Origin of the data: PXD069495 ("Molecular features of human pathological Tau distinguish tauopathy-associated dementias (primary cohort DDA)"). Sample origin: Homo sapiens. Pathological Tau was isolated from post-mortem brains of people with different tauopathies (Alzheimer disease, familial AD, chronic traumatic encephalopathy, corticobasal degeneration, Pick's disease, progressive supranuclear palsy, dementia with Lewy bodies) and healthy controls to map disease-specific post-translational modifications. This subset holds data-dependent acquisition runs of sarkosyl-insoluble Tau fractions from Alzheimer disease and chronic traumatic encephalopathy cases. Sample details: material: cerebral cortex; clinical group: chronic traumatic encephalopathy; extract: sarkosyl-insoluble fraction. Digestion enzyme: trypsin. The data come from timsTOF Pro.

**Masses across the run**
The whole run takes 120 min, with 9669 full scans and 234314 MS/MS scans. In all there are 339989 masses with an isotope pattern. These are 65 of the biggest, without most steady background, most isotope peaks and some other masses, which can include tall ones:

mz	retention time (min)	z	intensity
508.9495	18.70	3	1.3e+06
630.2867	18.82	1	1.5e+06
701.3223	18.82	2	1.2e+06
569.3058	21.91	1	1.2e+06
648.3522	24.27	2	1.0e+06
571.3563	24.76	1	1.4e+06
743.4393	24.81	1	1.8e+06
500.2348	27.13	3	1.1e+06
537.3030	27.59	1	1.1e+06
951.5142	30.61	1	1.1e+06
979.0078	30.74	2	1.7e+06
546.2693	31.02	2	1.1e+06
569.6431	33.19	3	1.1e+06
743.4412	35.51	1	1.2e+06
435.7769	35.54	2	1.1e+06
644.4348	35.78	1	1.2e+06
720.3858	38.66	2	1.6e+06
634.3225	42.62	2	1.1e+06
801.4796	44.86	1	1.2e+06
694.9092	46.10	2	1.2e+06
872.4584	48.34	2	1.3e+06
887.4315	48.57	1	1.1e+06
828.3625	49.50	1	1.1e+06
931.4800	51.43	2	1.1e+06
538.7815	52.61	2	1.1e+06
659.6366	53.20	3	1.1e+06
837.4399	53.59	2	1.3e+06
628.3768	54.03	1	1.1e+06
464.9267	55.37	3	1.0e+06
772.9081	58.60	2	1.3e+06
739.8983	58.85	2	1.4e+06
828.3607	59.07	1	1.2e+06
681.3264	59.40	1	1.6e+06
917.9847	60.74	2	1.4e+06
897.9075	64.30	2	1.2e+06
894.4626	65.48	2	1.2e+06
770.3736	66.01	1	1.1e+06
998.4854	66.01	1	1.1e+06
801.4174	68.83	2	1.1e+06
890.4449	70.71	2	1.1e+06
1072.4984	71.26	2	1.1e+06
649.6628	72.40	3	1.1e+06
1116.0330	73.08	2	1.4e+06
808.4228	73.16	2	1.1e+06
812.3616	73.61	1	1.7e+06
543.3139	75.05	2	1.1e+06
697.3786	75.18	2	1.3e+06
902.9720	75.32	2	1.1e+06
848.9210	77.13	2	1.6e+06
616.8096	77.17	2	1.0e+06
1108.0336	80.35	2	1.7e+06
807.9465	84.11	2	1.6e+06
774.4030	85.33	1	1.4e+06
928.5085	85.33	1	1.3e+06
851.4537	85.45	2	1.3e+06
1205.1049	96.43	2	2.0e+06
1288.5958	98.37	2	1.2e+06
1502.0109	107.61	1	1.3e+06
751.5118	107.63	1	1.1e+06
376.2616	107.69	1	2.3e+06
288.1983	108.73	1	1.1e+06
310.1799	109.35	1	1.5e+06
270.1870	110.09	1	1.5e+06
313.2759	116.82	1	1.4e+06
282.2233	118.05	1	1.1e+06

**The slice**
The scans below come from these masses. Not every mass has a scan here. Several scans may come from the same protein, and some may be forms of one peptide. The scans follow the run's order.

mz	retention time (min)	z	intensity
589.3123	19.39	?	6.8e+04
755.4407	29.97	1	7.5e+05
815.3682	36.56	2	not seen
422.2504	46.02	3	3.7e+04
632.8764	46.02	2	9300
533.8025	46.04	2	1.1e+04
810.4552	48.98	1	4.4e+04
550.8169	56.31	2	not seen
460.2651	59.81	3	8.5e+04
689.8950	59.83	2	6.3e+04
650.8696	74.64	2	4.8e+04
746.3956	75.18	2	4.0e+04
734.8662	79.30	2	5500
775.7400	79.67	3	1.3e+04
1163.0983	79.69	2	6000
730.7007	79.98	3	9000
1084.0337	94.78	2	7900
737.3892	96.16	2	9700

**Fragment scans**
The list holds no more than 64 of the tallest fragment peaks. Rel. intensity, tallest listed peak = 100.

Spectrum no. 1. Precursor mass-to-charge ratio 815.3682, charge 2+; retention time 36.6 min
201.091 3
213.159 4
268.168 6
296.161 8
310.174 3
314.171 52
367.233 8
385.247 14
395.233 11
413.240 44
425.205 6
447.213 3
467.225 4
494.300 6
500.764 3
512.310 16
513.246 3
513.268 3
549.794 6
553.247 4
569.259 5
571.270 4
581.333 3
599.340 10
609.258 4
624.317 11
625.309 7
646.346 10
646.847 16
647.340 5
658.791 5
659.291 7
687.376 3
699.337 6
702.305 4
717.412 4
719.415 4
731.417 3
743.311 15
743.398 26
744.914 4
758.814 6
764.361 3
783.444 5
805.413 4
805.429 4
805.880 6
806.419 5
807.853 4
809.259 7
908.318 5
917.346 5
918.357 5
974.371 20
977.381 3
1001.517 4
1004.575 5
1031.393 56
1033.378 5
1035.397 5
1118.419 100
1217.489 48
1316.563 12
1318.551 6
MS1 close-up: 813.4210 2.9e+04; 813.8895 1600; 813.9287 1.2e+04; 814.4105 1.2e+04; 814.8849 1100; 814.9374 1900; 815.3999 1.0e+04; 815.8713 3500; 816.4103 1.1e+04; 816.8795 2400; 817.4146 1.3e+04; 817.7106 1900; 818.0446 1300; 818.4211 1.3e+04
Peak labels: {"310.174": "y(2)", "425.205": "y(3)", "569.259": "y(5)", "743.311": "y(6)", "917.346": "y(7)", "974.371": "y(8)", "1031.393": "y(9)", "1118.419": "y(10)", "1217.489": "y(11)", "609.258": "y(11)²⁺", "1316.563": "y(12)", "658.791": "y(12)²⁺", "201.091": "b(2)", "314.171": "b(3)", "413.240": "b(4)", "512.310": "b(5)", "599.340": "b(6)", "296.161": "b(3)-H2O", "395.233": "b(4)-H2O", "494.300": "b(5)-H2O", "581.333": "b(6)-H2O", "385.247": "a(4)", "213.159": "int(LV)", "659.291": "y(12)²⁺ M+1", "918.357": "y(7) M+1"}
Top hit: EALVVSGGC[+71.0371]C[+71.0371]GSDYK
Match probability: 0.99
From: Flotillin-2 (FLOT2, Q14254)

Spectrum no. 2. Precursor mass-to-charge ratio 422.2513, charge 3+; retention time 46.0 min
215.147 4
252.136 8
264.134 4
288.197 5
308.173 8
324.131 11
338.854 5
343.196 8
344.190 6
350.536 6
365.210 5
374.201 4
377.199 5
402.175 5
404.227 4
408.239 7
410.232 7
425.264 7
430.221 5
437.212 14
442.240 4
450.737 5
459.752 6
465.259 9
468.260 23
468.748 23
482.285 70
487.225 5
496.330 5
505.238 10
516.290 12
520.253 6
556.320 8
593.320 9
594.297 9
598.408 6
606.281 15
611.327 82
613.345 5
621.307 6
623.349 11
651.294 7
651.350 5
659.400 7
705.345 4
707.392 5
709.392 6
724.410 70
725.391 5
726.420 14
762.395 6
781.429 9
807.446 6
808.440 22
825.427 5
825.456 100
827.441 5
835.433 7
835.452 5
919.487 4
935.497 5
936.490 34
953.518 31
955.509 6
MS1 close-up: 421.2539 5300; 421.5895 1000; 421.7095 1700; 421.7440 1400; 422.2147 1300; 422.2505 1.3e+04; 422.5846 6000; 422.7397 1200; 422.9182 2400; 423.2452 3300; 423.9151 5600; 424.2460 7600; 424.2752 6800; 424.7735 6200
Peak labels: {"425.264": "y(3)", "482.285": "y(4)", "611.327": "y(5)", "724.410": "y(6)", "825.456": "y(7)", "953.518": "y(8)", "408.239": "y(3)-NH3", "465.259": "y(4)-NH3", "593.320": "y(5)-H2O", "594.297": "y(5)-NH3", "707.392": "y(6)-NH3", "807.446": "y(7)-H2O", "808.440": "y(7)-NH3", "404.227": "y(7)-H2O²⁺", "935.497": "y(8)-H2O", "936.490": "y(8)-NH3", "468.260": "y(8)-H2O²⁺", "468.748": "y(8)-NH3²⁺", "308.173": "int(GHL)", "324.131": "int(EGH)", "343.196": "int(LQT)", "437.212": "int(LEGH)"}
Top hit: VVLQTLEGHLR
Match probability: 0.99
From: Flotillin-2 (FLOT2, Q14254)

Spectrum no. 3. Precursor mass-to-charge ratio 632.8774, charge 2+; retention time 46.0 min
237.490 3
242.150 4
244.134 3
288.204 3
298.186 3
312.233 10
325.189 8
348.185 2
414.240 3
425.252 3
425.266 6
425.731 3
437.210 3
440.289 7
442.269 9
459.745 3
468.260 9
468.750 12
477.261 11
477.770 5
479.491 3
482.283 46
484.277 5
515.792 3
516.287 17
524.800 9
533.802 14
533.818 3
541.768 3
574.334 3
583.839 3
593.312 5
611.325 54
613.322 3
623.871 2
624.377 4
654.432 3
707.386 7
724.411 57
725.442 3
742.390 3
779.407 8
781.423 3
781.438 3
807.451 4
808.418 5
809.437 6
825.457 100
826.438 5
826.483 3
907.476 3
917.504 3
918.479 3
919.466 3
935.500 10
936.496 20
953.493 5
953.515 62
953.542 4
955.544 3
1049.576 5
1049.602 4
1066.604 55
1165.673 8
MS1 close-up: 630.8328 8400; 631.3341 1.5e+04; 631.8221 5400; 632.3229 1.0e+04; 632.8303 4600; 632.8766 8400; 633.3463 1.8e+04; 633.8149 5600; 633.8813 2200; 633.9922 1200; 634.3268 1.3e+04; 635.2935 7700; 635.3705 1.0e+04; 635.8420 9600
The same neutral mass as scan 2, in a different charge state and at about the same time. The peaks in common include scan 2's y(3), y(4), y(5), y(6), y(7) and y(8).
Peak labels: {"288.204": "y(2)", "425.266": "y(3)", "482.283": "y(4)", "611.325": "y(5)", "724.411": "y(6)", "825.457": "y(7)", "953.515": "y(8)", "477.261": "y(8)²⁺", "1066.604": "y(9)", "533.802": "y(9)²⁺", "1165.673": "y(10)", "312.233": "b(3)", "440.289": "b(4)", "593.312": "y(5)-H2O", "707.386": "y(6)-NH3", "807.451": "y(7)-H2O", "935.500": "y(8)-H2O", "936.496": "y(8)-NH3", "468.260": "y(8)-H2O²⁺", "468.750": "y(8)-NH3²⁺", "1049.576": "y(9)-NH3", "524.800": "y(9)-H2O²⁺", "574.334": "y(10)-H2O²⁺", "623.871": "prec-H2O²⁺", "242.150": "int(LQ)", "442.269": "int(VLQT)"}
Top hit: VVLQTLEGHLR
Match probability: 0.99
From: Flotillin-2 (FLOT2, Q14254)

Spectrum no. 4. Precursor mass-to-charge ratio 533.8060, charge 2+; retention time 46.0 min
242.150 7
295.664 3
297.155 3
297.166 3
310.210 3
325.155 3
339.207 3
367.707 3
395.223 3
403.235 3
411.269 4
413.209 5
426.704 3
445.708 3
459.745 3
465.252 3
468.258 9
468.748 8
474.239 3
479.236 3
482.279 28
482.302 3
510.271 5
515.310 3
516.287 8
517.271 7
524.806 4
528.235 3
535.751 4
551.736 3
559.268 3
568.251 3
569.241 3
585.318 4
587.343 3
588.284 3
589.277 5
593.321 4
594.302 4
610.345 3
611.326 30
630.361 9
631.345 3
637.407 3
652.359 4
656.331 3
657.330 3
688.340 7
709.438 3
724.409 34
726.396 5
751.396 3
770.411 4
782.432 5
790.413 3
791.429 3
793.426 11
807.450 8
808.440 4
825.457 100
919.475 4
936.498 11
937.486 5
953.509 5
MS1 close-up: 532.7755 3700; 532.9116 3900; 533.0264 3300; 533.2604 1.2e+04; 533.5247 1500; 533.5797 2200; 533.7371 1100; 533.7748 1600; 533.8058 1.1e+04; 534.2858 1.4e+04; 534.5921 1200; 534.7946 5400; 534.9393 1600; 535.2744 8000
Compared with scan 2, this peptide measures about 198.13 Da lighter. The two peak together, so the shorter may have broken off the longer in the ion source. Recurring here: that scan's y(4), y(5), y(6), y(7) and y(8).
Peak labels: {"482.279": "y(4)", "611.326": "y(5)", "724.409": "y(6)", "825.457": "y(7)", "953.509": "y(8)", "242.150": "b(2)", "585.318": "b(5)", "465.252": "y(4)-NH3", "593.321": "y(5)-H2O", "594.302": "y(5)-NH3", "297.166": "y(5)-H2O²⁺", "807.450": "y(7)-H2O", "808.440": "y(7)-NH3", "936.498": "y(8)-NH3", "468.258": "y(8)-H2O²⁺", "468.748": "y(8)-NH3²⁺", "524.806": "prec-H2O²⁺"}
Top hit: LQTLEGHLR
Match probability: 0.99
From: Flotillin-2 (FLOT2, Q14254)

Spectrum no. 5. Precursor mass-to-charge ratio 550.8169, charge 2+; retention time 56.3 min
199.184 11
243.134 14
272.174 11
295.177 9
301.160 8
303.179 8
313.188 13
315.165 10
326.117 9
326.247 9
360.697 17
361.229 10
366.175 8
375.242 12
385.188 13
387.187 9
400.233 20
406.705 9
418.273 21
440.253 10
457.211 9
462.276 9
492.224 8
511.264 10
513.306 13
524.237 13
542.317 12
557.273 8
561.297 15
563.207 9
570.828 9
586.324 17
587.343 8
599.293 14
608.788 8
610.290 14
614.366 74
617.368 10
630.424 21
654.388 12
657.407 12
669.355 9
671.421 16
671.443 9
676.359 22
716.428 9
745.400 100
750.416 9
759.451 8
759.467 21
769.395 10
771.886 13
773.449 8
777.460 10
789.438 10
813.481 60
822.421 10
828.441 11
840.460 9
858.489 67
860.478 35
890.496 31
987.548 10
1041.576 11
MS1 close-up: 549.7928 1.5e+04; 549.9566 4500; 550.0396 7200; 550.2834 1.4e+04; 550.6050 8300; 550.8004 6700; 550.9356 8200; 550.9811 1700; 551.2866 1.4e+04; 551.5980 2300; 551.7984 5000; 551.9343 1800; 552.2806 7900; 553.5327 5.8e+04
Peak labels: {"272.174": "y(2)", "400.233": "y(3)", "513.306": "y(4)", "614.366": "y(5)", "745.400": "y(6)", "858.489": "y(7)", "987.548": "y(8)", "243.134": "b(2)", "840.460": "y(7)-H2O", "440.253": "int(TLQP)"}
Top hit: LEIMTLQPR
Match probability: 0.99
From: Flotillin-2 (FLOT2, Q14254)

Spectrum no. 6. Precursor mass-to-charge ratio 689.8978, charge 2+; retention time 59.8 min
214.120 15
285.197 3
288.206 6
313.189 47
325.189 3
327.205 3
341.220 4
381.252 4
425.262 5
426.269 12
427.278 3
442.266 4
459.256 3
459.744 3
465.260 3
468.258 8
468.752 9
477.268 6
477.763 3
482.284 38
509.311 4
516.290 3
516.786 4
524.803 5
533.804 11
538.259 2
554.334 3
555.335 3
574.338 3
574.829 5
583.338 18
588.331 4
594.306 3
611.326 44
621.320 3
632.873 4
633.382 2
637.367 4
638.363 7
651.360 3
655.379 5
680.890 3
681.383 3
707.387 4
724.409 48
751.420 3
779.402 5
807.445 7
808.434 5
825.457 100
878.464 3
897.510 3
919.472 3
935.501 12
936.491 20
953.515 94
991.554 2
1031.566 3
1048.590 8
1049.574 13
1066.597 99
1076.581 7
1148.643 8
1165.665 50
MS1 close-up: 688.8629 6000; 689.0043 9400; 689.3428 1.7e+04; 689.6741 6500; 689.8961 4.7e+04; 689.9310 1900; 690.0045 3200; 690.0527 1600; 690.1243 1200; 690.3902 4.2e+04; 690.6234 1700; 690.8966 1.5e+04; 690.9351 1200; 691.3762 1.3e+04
Relative to scan 3, this peptide measures about 114.04 Da heavier. The peaks in common include scan 3's y(5), y(6), y(7), y(8), y(8)²⁺, y(9), y(9)²⁺ and y(10). Shifted by that mass: scan 3's b(3) to 426.269 (b(4) here), b(4) to 554.334 (b(5) here).
Peak labels: {"288.206": "y(2)", "425.262": "y(3)", "482.284": "y(4)", "611.326": "y(5)", "724.409": "y(6)", "825.457": "y(7)", "953.515": "y(8)", "477.268": "y(8)²⁺", "1066.597": "y(9)", "533.804": "y(9)²⁺", "1165.665": "y(10)", "583.338": "y(10)²⁺", "632.873": "y(11)²⁺", "214.120": "b(2)", "313.189": "b(3)", "426.269": "b(4)", "554.334": "b(5)", "655.379": "b(6)", "897.510": "b(8)", "465.260": "y(4)-NH3", "594.306": "y(5)-NH3", "707.387": "y(6)-NH3", "807.445": "y(7)-H2O", "808.434": "y(7)-NH3", "935.501": "y(8)-H2O", "936.491": "y(8)-NH3", "468.258": "y(8)-H2O²⁺", "468.752": "y(8)-NH3²⁺", "1048.590": "y(9)-H2O", "1049.574": "y(9)-NH3", "524.803": "y(9)-H2O²⁺", "1148.643": "y(10)-NH3", "574.338": "y(10)-H2O²⁺", "574.829": "y(10)-NH3²⁺", "637.367": "b(6)-H2O", "285.197": "a(3)", "680.890": "prec-H2O²⁺", "681.383": "prec-NH3²⁺", "341.220": "int(VLQ)", "442.266": "int(VLQT)"}
Top hit: NVVLQTLEGHLR
Match probability: 0.99
From: Flotillin-2 (FLOT2, Q14254)

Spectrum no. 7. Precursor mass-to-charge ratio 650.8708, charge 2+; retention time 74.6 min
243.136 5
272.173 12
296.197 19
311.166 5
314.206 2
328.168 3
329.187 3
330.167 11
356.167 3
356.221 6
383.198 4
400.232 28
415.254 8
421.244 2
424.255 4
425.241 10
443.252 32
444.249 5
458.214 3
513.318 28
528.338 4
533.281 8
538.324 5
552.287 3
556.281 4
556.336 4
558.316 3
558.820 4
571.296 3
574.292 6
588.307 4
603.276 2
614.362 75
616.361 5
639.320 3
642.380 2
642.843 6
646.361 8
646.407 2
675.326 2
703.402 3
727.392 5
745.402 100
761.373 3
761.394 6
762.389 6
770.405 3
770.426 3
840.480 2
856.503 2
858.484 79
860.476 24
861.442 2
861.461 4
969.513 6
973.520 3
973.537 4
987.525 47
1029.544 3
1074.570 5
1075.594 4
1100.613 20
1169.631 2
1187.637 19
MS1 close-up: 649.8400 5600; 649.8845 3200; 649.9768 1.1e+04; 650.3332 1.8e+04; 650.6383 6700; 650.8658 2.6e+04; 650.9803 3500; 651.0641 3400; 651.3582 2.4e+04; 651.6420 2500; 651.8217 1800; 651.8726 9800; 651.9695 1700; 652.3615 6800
Compared with scan 5, the neutral mass is about 200.11 Da heavier. Recurring here: that scan's y(2), y(3), y(4), y(5), y(6) and y(7). Moved by the same mass: scan 5's b(2) to 443.252 (b(4) here), y(8) to 1187.637 (y(10) here).
Peak labels: {"272.173": "y(2)", "400.232": "y(3)", "513.318": "y(4)", "614.362": "y(5)", "745.402": "y(6)", "858.484": "y(7)", "987.525": "y(8)", "1100.613": "y(9)", "1187.637": "y(10)", "314.206": "b(3)", "443.252": "b(4)", "556.336": "b(5)", "383.198": "y(3)-NH3", "727.392": "y(6)-H2O", "840.480": "y(7)-H2O", "969.513": "y(8)-H2O", "1169.631": "y(10)-H2O", "296.197": "b(3)-H2O", "425.241": "b(4)-H2O", "538.324": "b(5)-H2O", "770.405": "b(7)-H2O", "415.254": "a(4)", "528.338": "a(5)", "243.136": "int(LE)", "330.167": "int(SLE)", "356.221": "int(LEI)"}
Top hit: ISLEIMTLQPR
Match probability: 0.99
From: Flotillin-2 (FLOT2, Q14254)

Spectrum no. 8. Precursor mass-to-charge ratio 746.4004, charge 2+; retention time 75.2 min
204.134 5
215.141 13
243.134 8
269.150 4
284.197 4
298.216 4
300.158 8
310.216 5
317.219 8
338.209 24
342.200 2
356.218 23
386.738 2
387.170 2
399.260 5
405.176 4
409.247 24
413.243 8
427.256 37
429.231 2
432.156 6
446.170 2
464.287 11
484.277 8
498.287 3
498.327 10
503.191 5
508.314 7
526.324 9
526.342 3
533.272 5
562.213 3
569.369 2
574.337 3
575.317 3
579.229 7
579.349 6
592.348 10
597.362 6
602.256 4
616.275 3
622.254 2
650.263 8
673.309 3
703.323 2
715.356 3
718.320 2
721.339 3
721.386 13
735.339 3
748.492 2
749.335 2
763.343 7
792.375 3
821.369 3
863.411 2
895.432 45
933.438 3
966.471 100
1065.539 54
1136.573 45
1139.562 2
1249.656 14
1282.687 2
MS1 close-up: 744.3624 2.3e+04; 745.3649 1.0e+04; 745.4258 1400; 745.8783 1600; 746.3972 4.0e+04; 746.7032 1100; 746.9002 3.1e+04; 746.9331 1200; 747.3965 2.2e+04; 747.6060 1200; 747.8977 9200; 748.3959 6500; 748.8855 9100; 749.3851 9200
Peak labels: {"204.134": "y(2)", "317.219": "y(3)", "464.287": "y(4)", "592.348": "y(5)", "721.386": "y(6)", "895.432": "y(7)", "966.471": "y(8)", "1065.539": "y(9)", "533.272": "y(9)²⁺", "1136.573": "y(10)", "1249.656": "y(11)", "243.134": "b(2)", "356.218": "b(3)", "427.256": "b(4)", "526.324": "b(5)", "597.362": "b(6)", "575.317": "y(5)-NH3", "338.209": "b(3)-H2O", "409.247": "b(4)-H2O", "508.314": "b(5)-H2O", "579.349": "b(6)-H2O", "215.141": "a(2)", "399.260": "a(4)", "498.327": "a(5)", "569.369": "a(6)", "284.197": "int(LAV)", "405.176": "int(EQF)", "432.156": "int(C[+71.0371]EQ)", "503.191": "int(AC[+71.0371]EQ)"}
Top hit: ELLAVAC[+71.0371]EQFLGK
Match probability: 0.99
From: Flotillin-2 (FLOT2, Q14254)

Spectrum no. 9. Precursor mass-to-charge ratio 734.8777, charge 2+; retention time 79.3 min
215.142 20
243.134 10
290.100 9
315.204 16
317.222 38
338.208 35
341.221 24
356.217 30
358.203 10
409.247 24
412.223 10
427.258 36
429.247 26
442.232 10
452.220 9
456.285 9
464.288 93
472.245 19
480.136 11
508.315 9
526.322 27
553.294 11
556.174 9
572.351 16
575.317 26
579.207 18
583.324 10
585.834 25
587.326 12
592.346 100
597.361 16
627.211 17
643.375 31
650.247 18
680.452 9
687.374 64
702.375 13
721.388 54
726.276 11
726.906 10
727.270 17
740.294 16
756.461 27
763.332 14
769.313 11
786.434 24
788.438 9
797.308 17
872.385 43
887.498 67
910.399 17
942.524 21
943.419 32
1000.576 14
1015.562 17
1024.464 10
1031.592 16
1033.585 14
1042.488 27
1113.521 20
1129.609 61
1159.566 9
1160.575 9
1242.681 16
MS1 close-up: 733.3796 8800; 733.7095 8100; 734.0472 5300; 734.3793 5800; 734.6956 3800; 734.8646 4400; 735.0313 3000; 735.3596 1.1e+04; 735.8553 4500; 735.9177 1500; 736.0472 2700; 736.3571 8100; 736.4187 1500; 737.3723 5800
Against scan 8, the neutral mass is about 23.05 Da lighter. The peaks in common include that scan's b(3), b(4), b(5), b(6), y(3), y(4), y(5) and y(6). Moved by the same mass: that scan's y(7) to 872.385, y(8) to 943.419, y(9) to 1042.488, y(10) to 1113.521.
Peak labels: {"317.222": "y(3)", "464.288": "y(4)", "592.346": "y(5)", "721.388": "y(6)", "872.385": "y(7)", "943.419": "y(8)", "1042.488": "y(9)", "1113.521": "y(10)", "243.134": "b(2)", "356.217": "b(3)", "427.258": "b(4)", "526.322": "b(5)", "597.361": "b(6)", "575.317": "y(5)-NH3", "338.208": "b(3)-H2O", "409.247": "b(4)-H2O", "508.315": "b(5)-H2O", "215.142": "a(2)", "556.174": "int(C[+47.9847]EQF)"}
Top hit: ELLAVAC[+47.9847]EQFLGK
Match probability: 0.90
From: Flotillin-2 (FLOT2, Q14254)

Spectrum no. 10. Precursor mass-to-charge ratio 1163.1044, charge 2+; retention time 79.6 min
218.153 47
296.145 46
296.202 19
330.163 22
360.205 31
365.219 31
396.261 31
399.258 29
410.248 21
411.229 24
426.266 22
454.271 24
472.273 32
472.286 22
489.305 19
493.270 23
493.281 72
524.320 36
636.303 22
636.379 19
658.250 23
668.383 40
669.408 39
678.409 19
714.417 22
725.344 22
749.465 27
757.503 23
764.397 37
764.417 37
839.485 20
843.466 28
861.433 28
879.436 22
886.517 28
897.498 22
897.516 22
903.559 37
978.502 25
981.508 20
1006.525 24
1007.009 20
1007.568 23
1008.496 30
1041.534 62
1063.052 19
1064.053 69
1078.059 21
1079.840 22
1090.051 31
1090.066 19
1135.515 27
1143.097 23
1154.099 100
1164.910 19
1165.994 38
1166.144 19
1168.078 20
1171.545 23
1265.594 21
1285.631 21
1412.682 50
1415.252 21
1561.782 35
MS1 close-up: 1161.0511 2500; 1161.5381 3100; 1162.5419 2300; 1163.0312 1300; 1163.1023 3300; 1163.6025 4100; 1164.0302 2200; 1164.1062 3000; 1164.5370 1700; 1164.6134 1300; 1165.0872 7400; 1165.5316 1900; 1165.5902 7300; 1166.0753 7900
Peak labels: {"218.153": "y(2)", "365.219": "y(3)", "493.281": "y(4)", "764.397": "y(6)", "879.436": "y(7)", "1006.525": "y(17)²⁺", "1063.052": "y(18)²⁺", "472.273": "b(5)", "1561.782": "b(14)", "1090.051": "b(19)²⁺", "861.433": "y(7)-H2O", "296.202": "b(3)-H2O", "454.271": "b(5)-H2O", "1154.099": "prec-H2O²⁺"}
Top hit: SILGTLTVEQIYQDRDQFAK
Match probability: 0.90
From: Flotillin-2 (FLOT2, Q14254)

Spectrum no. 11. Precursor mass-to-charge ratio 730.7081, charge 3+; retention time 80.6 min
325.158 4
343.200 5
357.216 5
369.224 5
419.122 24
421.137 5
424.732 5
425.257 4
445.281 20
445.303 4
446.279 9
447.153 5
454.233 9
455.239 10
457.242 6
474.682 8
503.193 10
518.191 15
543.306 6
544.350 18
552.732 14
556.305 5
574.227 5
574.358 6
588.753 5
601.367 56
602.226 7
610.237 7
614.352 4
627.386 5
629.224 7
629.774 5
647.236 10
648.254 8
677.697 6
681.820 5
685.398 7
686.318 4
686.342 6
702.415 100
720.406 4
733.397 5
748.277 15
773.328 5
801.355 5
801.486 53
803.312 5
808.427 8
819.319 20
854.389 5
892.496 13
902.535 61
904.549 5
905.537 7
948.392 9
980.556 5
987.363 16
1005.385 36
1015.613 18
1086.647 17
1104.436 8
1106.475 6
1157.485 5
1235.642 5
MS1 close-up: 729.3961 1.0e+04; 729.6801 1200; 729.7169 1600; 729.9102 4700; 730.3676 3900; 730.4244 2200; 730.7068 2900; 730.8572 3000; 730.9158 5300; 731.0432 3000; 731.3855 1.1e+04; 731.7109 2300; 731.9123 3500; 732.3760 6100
Peak labels: {"445.281": "y(4)", "544.350": "y(5)", "601.367": "y(6)", "702.415": "y(7)", "801.486": "y(8)", "902.535": "y(9)", "1015.613": "y(10)", "1086.647": "y(11)", "419.122": "b(3)", "518.191": "b(4)", "647.236": "b(5)", "748.277": "b(6)", "819.319": "b(7)", "1005.385": "b(9)", "1104.436": "b(10)", "357.216": "y(3)-NH3", "685.398": "y(7)-NH3", "343.200": "y(7)-NH3²⁺", "629.224": "b(5)-H2O", "987.363": "b(9)-H2O", "1157.485": "b(11)-H2O"}
Top hit: C[+71.0371]EDVETAEGVALTVTGVAQVK
Match probability: 0.99
From: Flotillin-2 (FLOT2, Q14254)

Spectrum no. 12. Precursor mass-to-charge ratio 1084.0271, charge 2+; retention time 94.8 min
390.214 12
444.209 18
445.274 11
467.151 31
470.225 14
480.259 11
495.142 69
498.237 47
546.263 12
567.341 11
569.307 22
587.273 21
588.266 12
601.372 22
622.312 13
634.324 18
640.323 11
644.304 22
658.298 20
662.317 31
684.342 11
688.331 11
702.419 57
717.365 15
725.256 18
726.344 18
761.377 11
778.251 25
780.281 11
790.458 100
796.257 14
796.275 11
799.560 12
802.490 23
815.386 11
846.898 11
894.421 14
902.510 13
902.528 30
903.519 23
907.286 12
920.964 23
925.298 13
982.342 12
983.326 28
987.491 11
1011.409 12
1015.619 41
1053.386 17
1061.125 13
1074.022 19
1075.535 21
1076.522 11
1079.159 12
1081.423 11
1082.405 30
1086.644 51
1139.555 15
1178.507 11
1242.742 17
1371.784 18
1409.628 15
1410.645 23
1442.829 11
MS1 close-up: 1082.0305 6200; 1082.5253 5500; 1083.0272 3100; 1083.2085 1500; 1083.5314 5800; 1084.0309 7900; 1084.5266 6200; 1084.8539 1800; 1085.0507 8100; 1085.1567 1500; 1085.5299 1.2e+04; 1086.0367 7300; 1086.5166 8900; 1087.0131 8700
Relative to scan 11, the neutral mass is about 23.06 Da lighter. Shared peaks include scan 11's y(4), y(6), y(7), y(9), y(10) and y(11). Shifted by that mass: that scan's b(7) to 796.275, b(9) to 982.342.
Peak labels: {"445.274": "y(4)", "601.372": "y(6)", "702.419": "y(7)", "902.528": "y(9)", "1015.619": "y(10)", "1086.644": "y(11)", "1242.742": "y(13)", "1371.784": "y(14)", "1442.829": "y(15)", "495.142": "b(4)", "796.275": "b(7)", "925.298": "b(8)", "982.342": "b(9)", "778.251": "b(7)-H2O", "907.286": "b(8)-H2O"}
Top hit: C[+47.9847]EDVETAEGVALTVTGVAQVK
Match probability: 0.85
Not ruled out: anything else (prob. 0.15)
From: Flotillin-2 (FLOT2, Q14254)

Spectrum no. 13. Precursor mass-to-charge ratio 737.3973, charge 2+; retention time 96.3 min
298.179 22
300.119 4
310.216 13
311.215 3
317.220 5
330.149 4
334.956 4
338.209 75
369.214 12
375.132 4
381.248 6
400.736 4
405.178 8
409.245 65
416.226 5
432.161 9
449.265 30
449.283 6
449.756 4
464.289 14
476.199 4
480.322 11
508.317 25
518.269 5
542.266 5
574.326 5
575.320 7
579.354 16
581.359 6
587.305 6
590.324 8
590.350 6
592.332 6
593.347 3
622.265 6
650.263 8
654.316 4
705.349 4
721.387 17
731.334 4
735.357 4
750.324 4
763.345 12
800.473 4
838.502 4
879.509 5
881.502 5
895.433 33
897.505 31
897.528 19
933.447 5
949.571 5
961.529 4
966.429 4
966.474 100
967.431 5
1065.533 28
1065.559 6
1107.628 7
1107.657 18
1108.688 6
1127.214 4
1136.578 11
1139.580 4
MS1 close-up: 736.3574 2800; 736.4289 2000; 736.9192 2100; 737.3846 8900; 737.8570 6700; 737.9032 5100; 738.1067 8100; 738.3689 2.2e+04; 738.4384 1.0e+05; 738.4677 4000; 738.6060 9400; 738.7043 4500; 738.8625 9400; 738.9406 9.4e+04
Relative to scan 8, this peptide measures about 18.01 Da lighter. The peaks in common include that scan's y(3), y(4), y(6), y(7), y(8), y(9) and y(10). Moved by the same mass: scan 8's b(3) to 338.209, b(4) to 409.245, b(5) to 508.317, b(6) to 579.354.
Peak labels: {"317.220": "y(3)", "464.289": "y(4)", "721.387": "y(6)", "895.433": "y(7)", "966.474": "y(8)", "1065.533": "y(9)", "1136.578": "y(10)", "338.209": "b(3)", "409.245": "b(4)", "508.317": "b(5)", "579.354": "b(6)", "575.320": "y(5)-NH3", "310.216": "a(3)", "381.248": "a(4)", "480.322": "a(5)", "375.132": "int(AC[+71.0371]E)", "405.178": "int(EQF)"}
Top hit: [-18.0106]-ELLAVAC[+71.0371]EQFLGK
Match probability: 0.75
Not ruled out: anything else (prob. 0.25)
From: Flotillin-2 (FLOT2, Q14254), if the peptide is right

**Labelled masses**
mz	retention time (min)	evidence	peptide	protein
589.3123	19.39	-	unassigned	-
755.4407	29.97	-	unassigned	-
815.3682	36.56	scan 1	EALVVSGGC[+71.0371]C[+71.0371]GSDYK	FLOT2
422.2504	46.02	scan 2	VVLQTLEGHLR	FLOT2
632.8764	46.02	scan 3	VVLQTLEGHLR	FLOT2
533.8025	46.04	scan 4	LQTLEGHLR	FLOT2
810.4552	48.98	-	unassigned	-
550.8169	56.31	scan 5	LEIMTLQPR	FLOT2
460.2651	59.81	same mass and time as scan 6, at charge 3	NVVLQTLEGHLR	FLOT2
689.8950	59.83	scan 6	NVVLQTLEGHLR	FLOT2
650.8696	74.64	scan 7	ISLEIMTLQPR	FLOT2
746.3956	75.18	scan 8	ELLAVAC[+71.0371]EQFLGK	FLOT2
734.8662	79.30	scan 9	ELLAVAC[+47.9847]EQFLGK	FLOT2
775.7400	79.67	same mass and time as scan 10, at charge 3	SILGTLTVEQIYQDRDQFAK	FLOT2
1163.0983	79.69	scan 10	SILGTLTVEQIYQDRDQFAK	FLOT2
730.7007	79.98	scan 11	C[+71.0371]EDVETAEGVALTVTGVAQVK	FLOT2
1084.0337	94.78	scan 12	C[+47.9847]EDVETAEGVALTVTGVAQVK	FLOT2
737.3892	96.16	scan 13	[-18.0106]-ELLAVAC[+71.0371]EQFLGK (uncertain)	FLOT2, if the peptide is right

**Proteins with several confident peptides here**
- Scans 1, 2, 3, 4, 5, 6, 7, 8, 9, 10, 11 and 12: 9 peptides of Flotillin-2 (FLOT2, Q14254). These scans cover residues 11-25, 45-76, 82-94 and 101-132 of its 428 residues. Scan 13 may belong here too.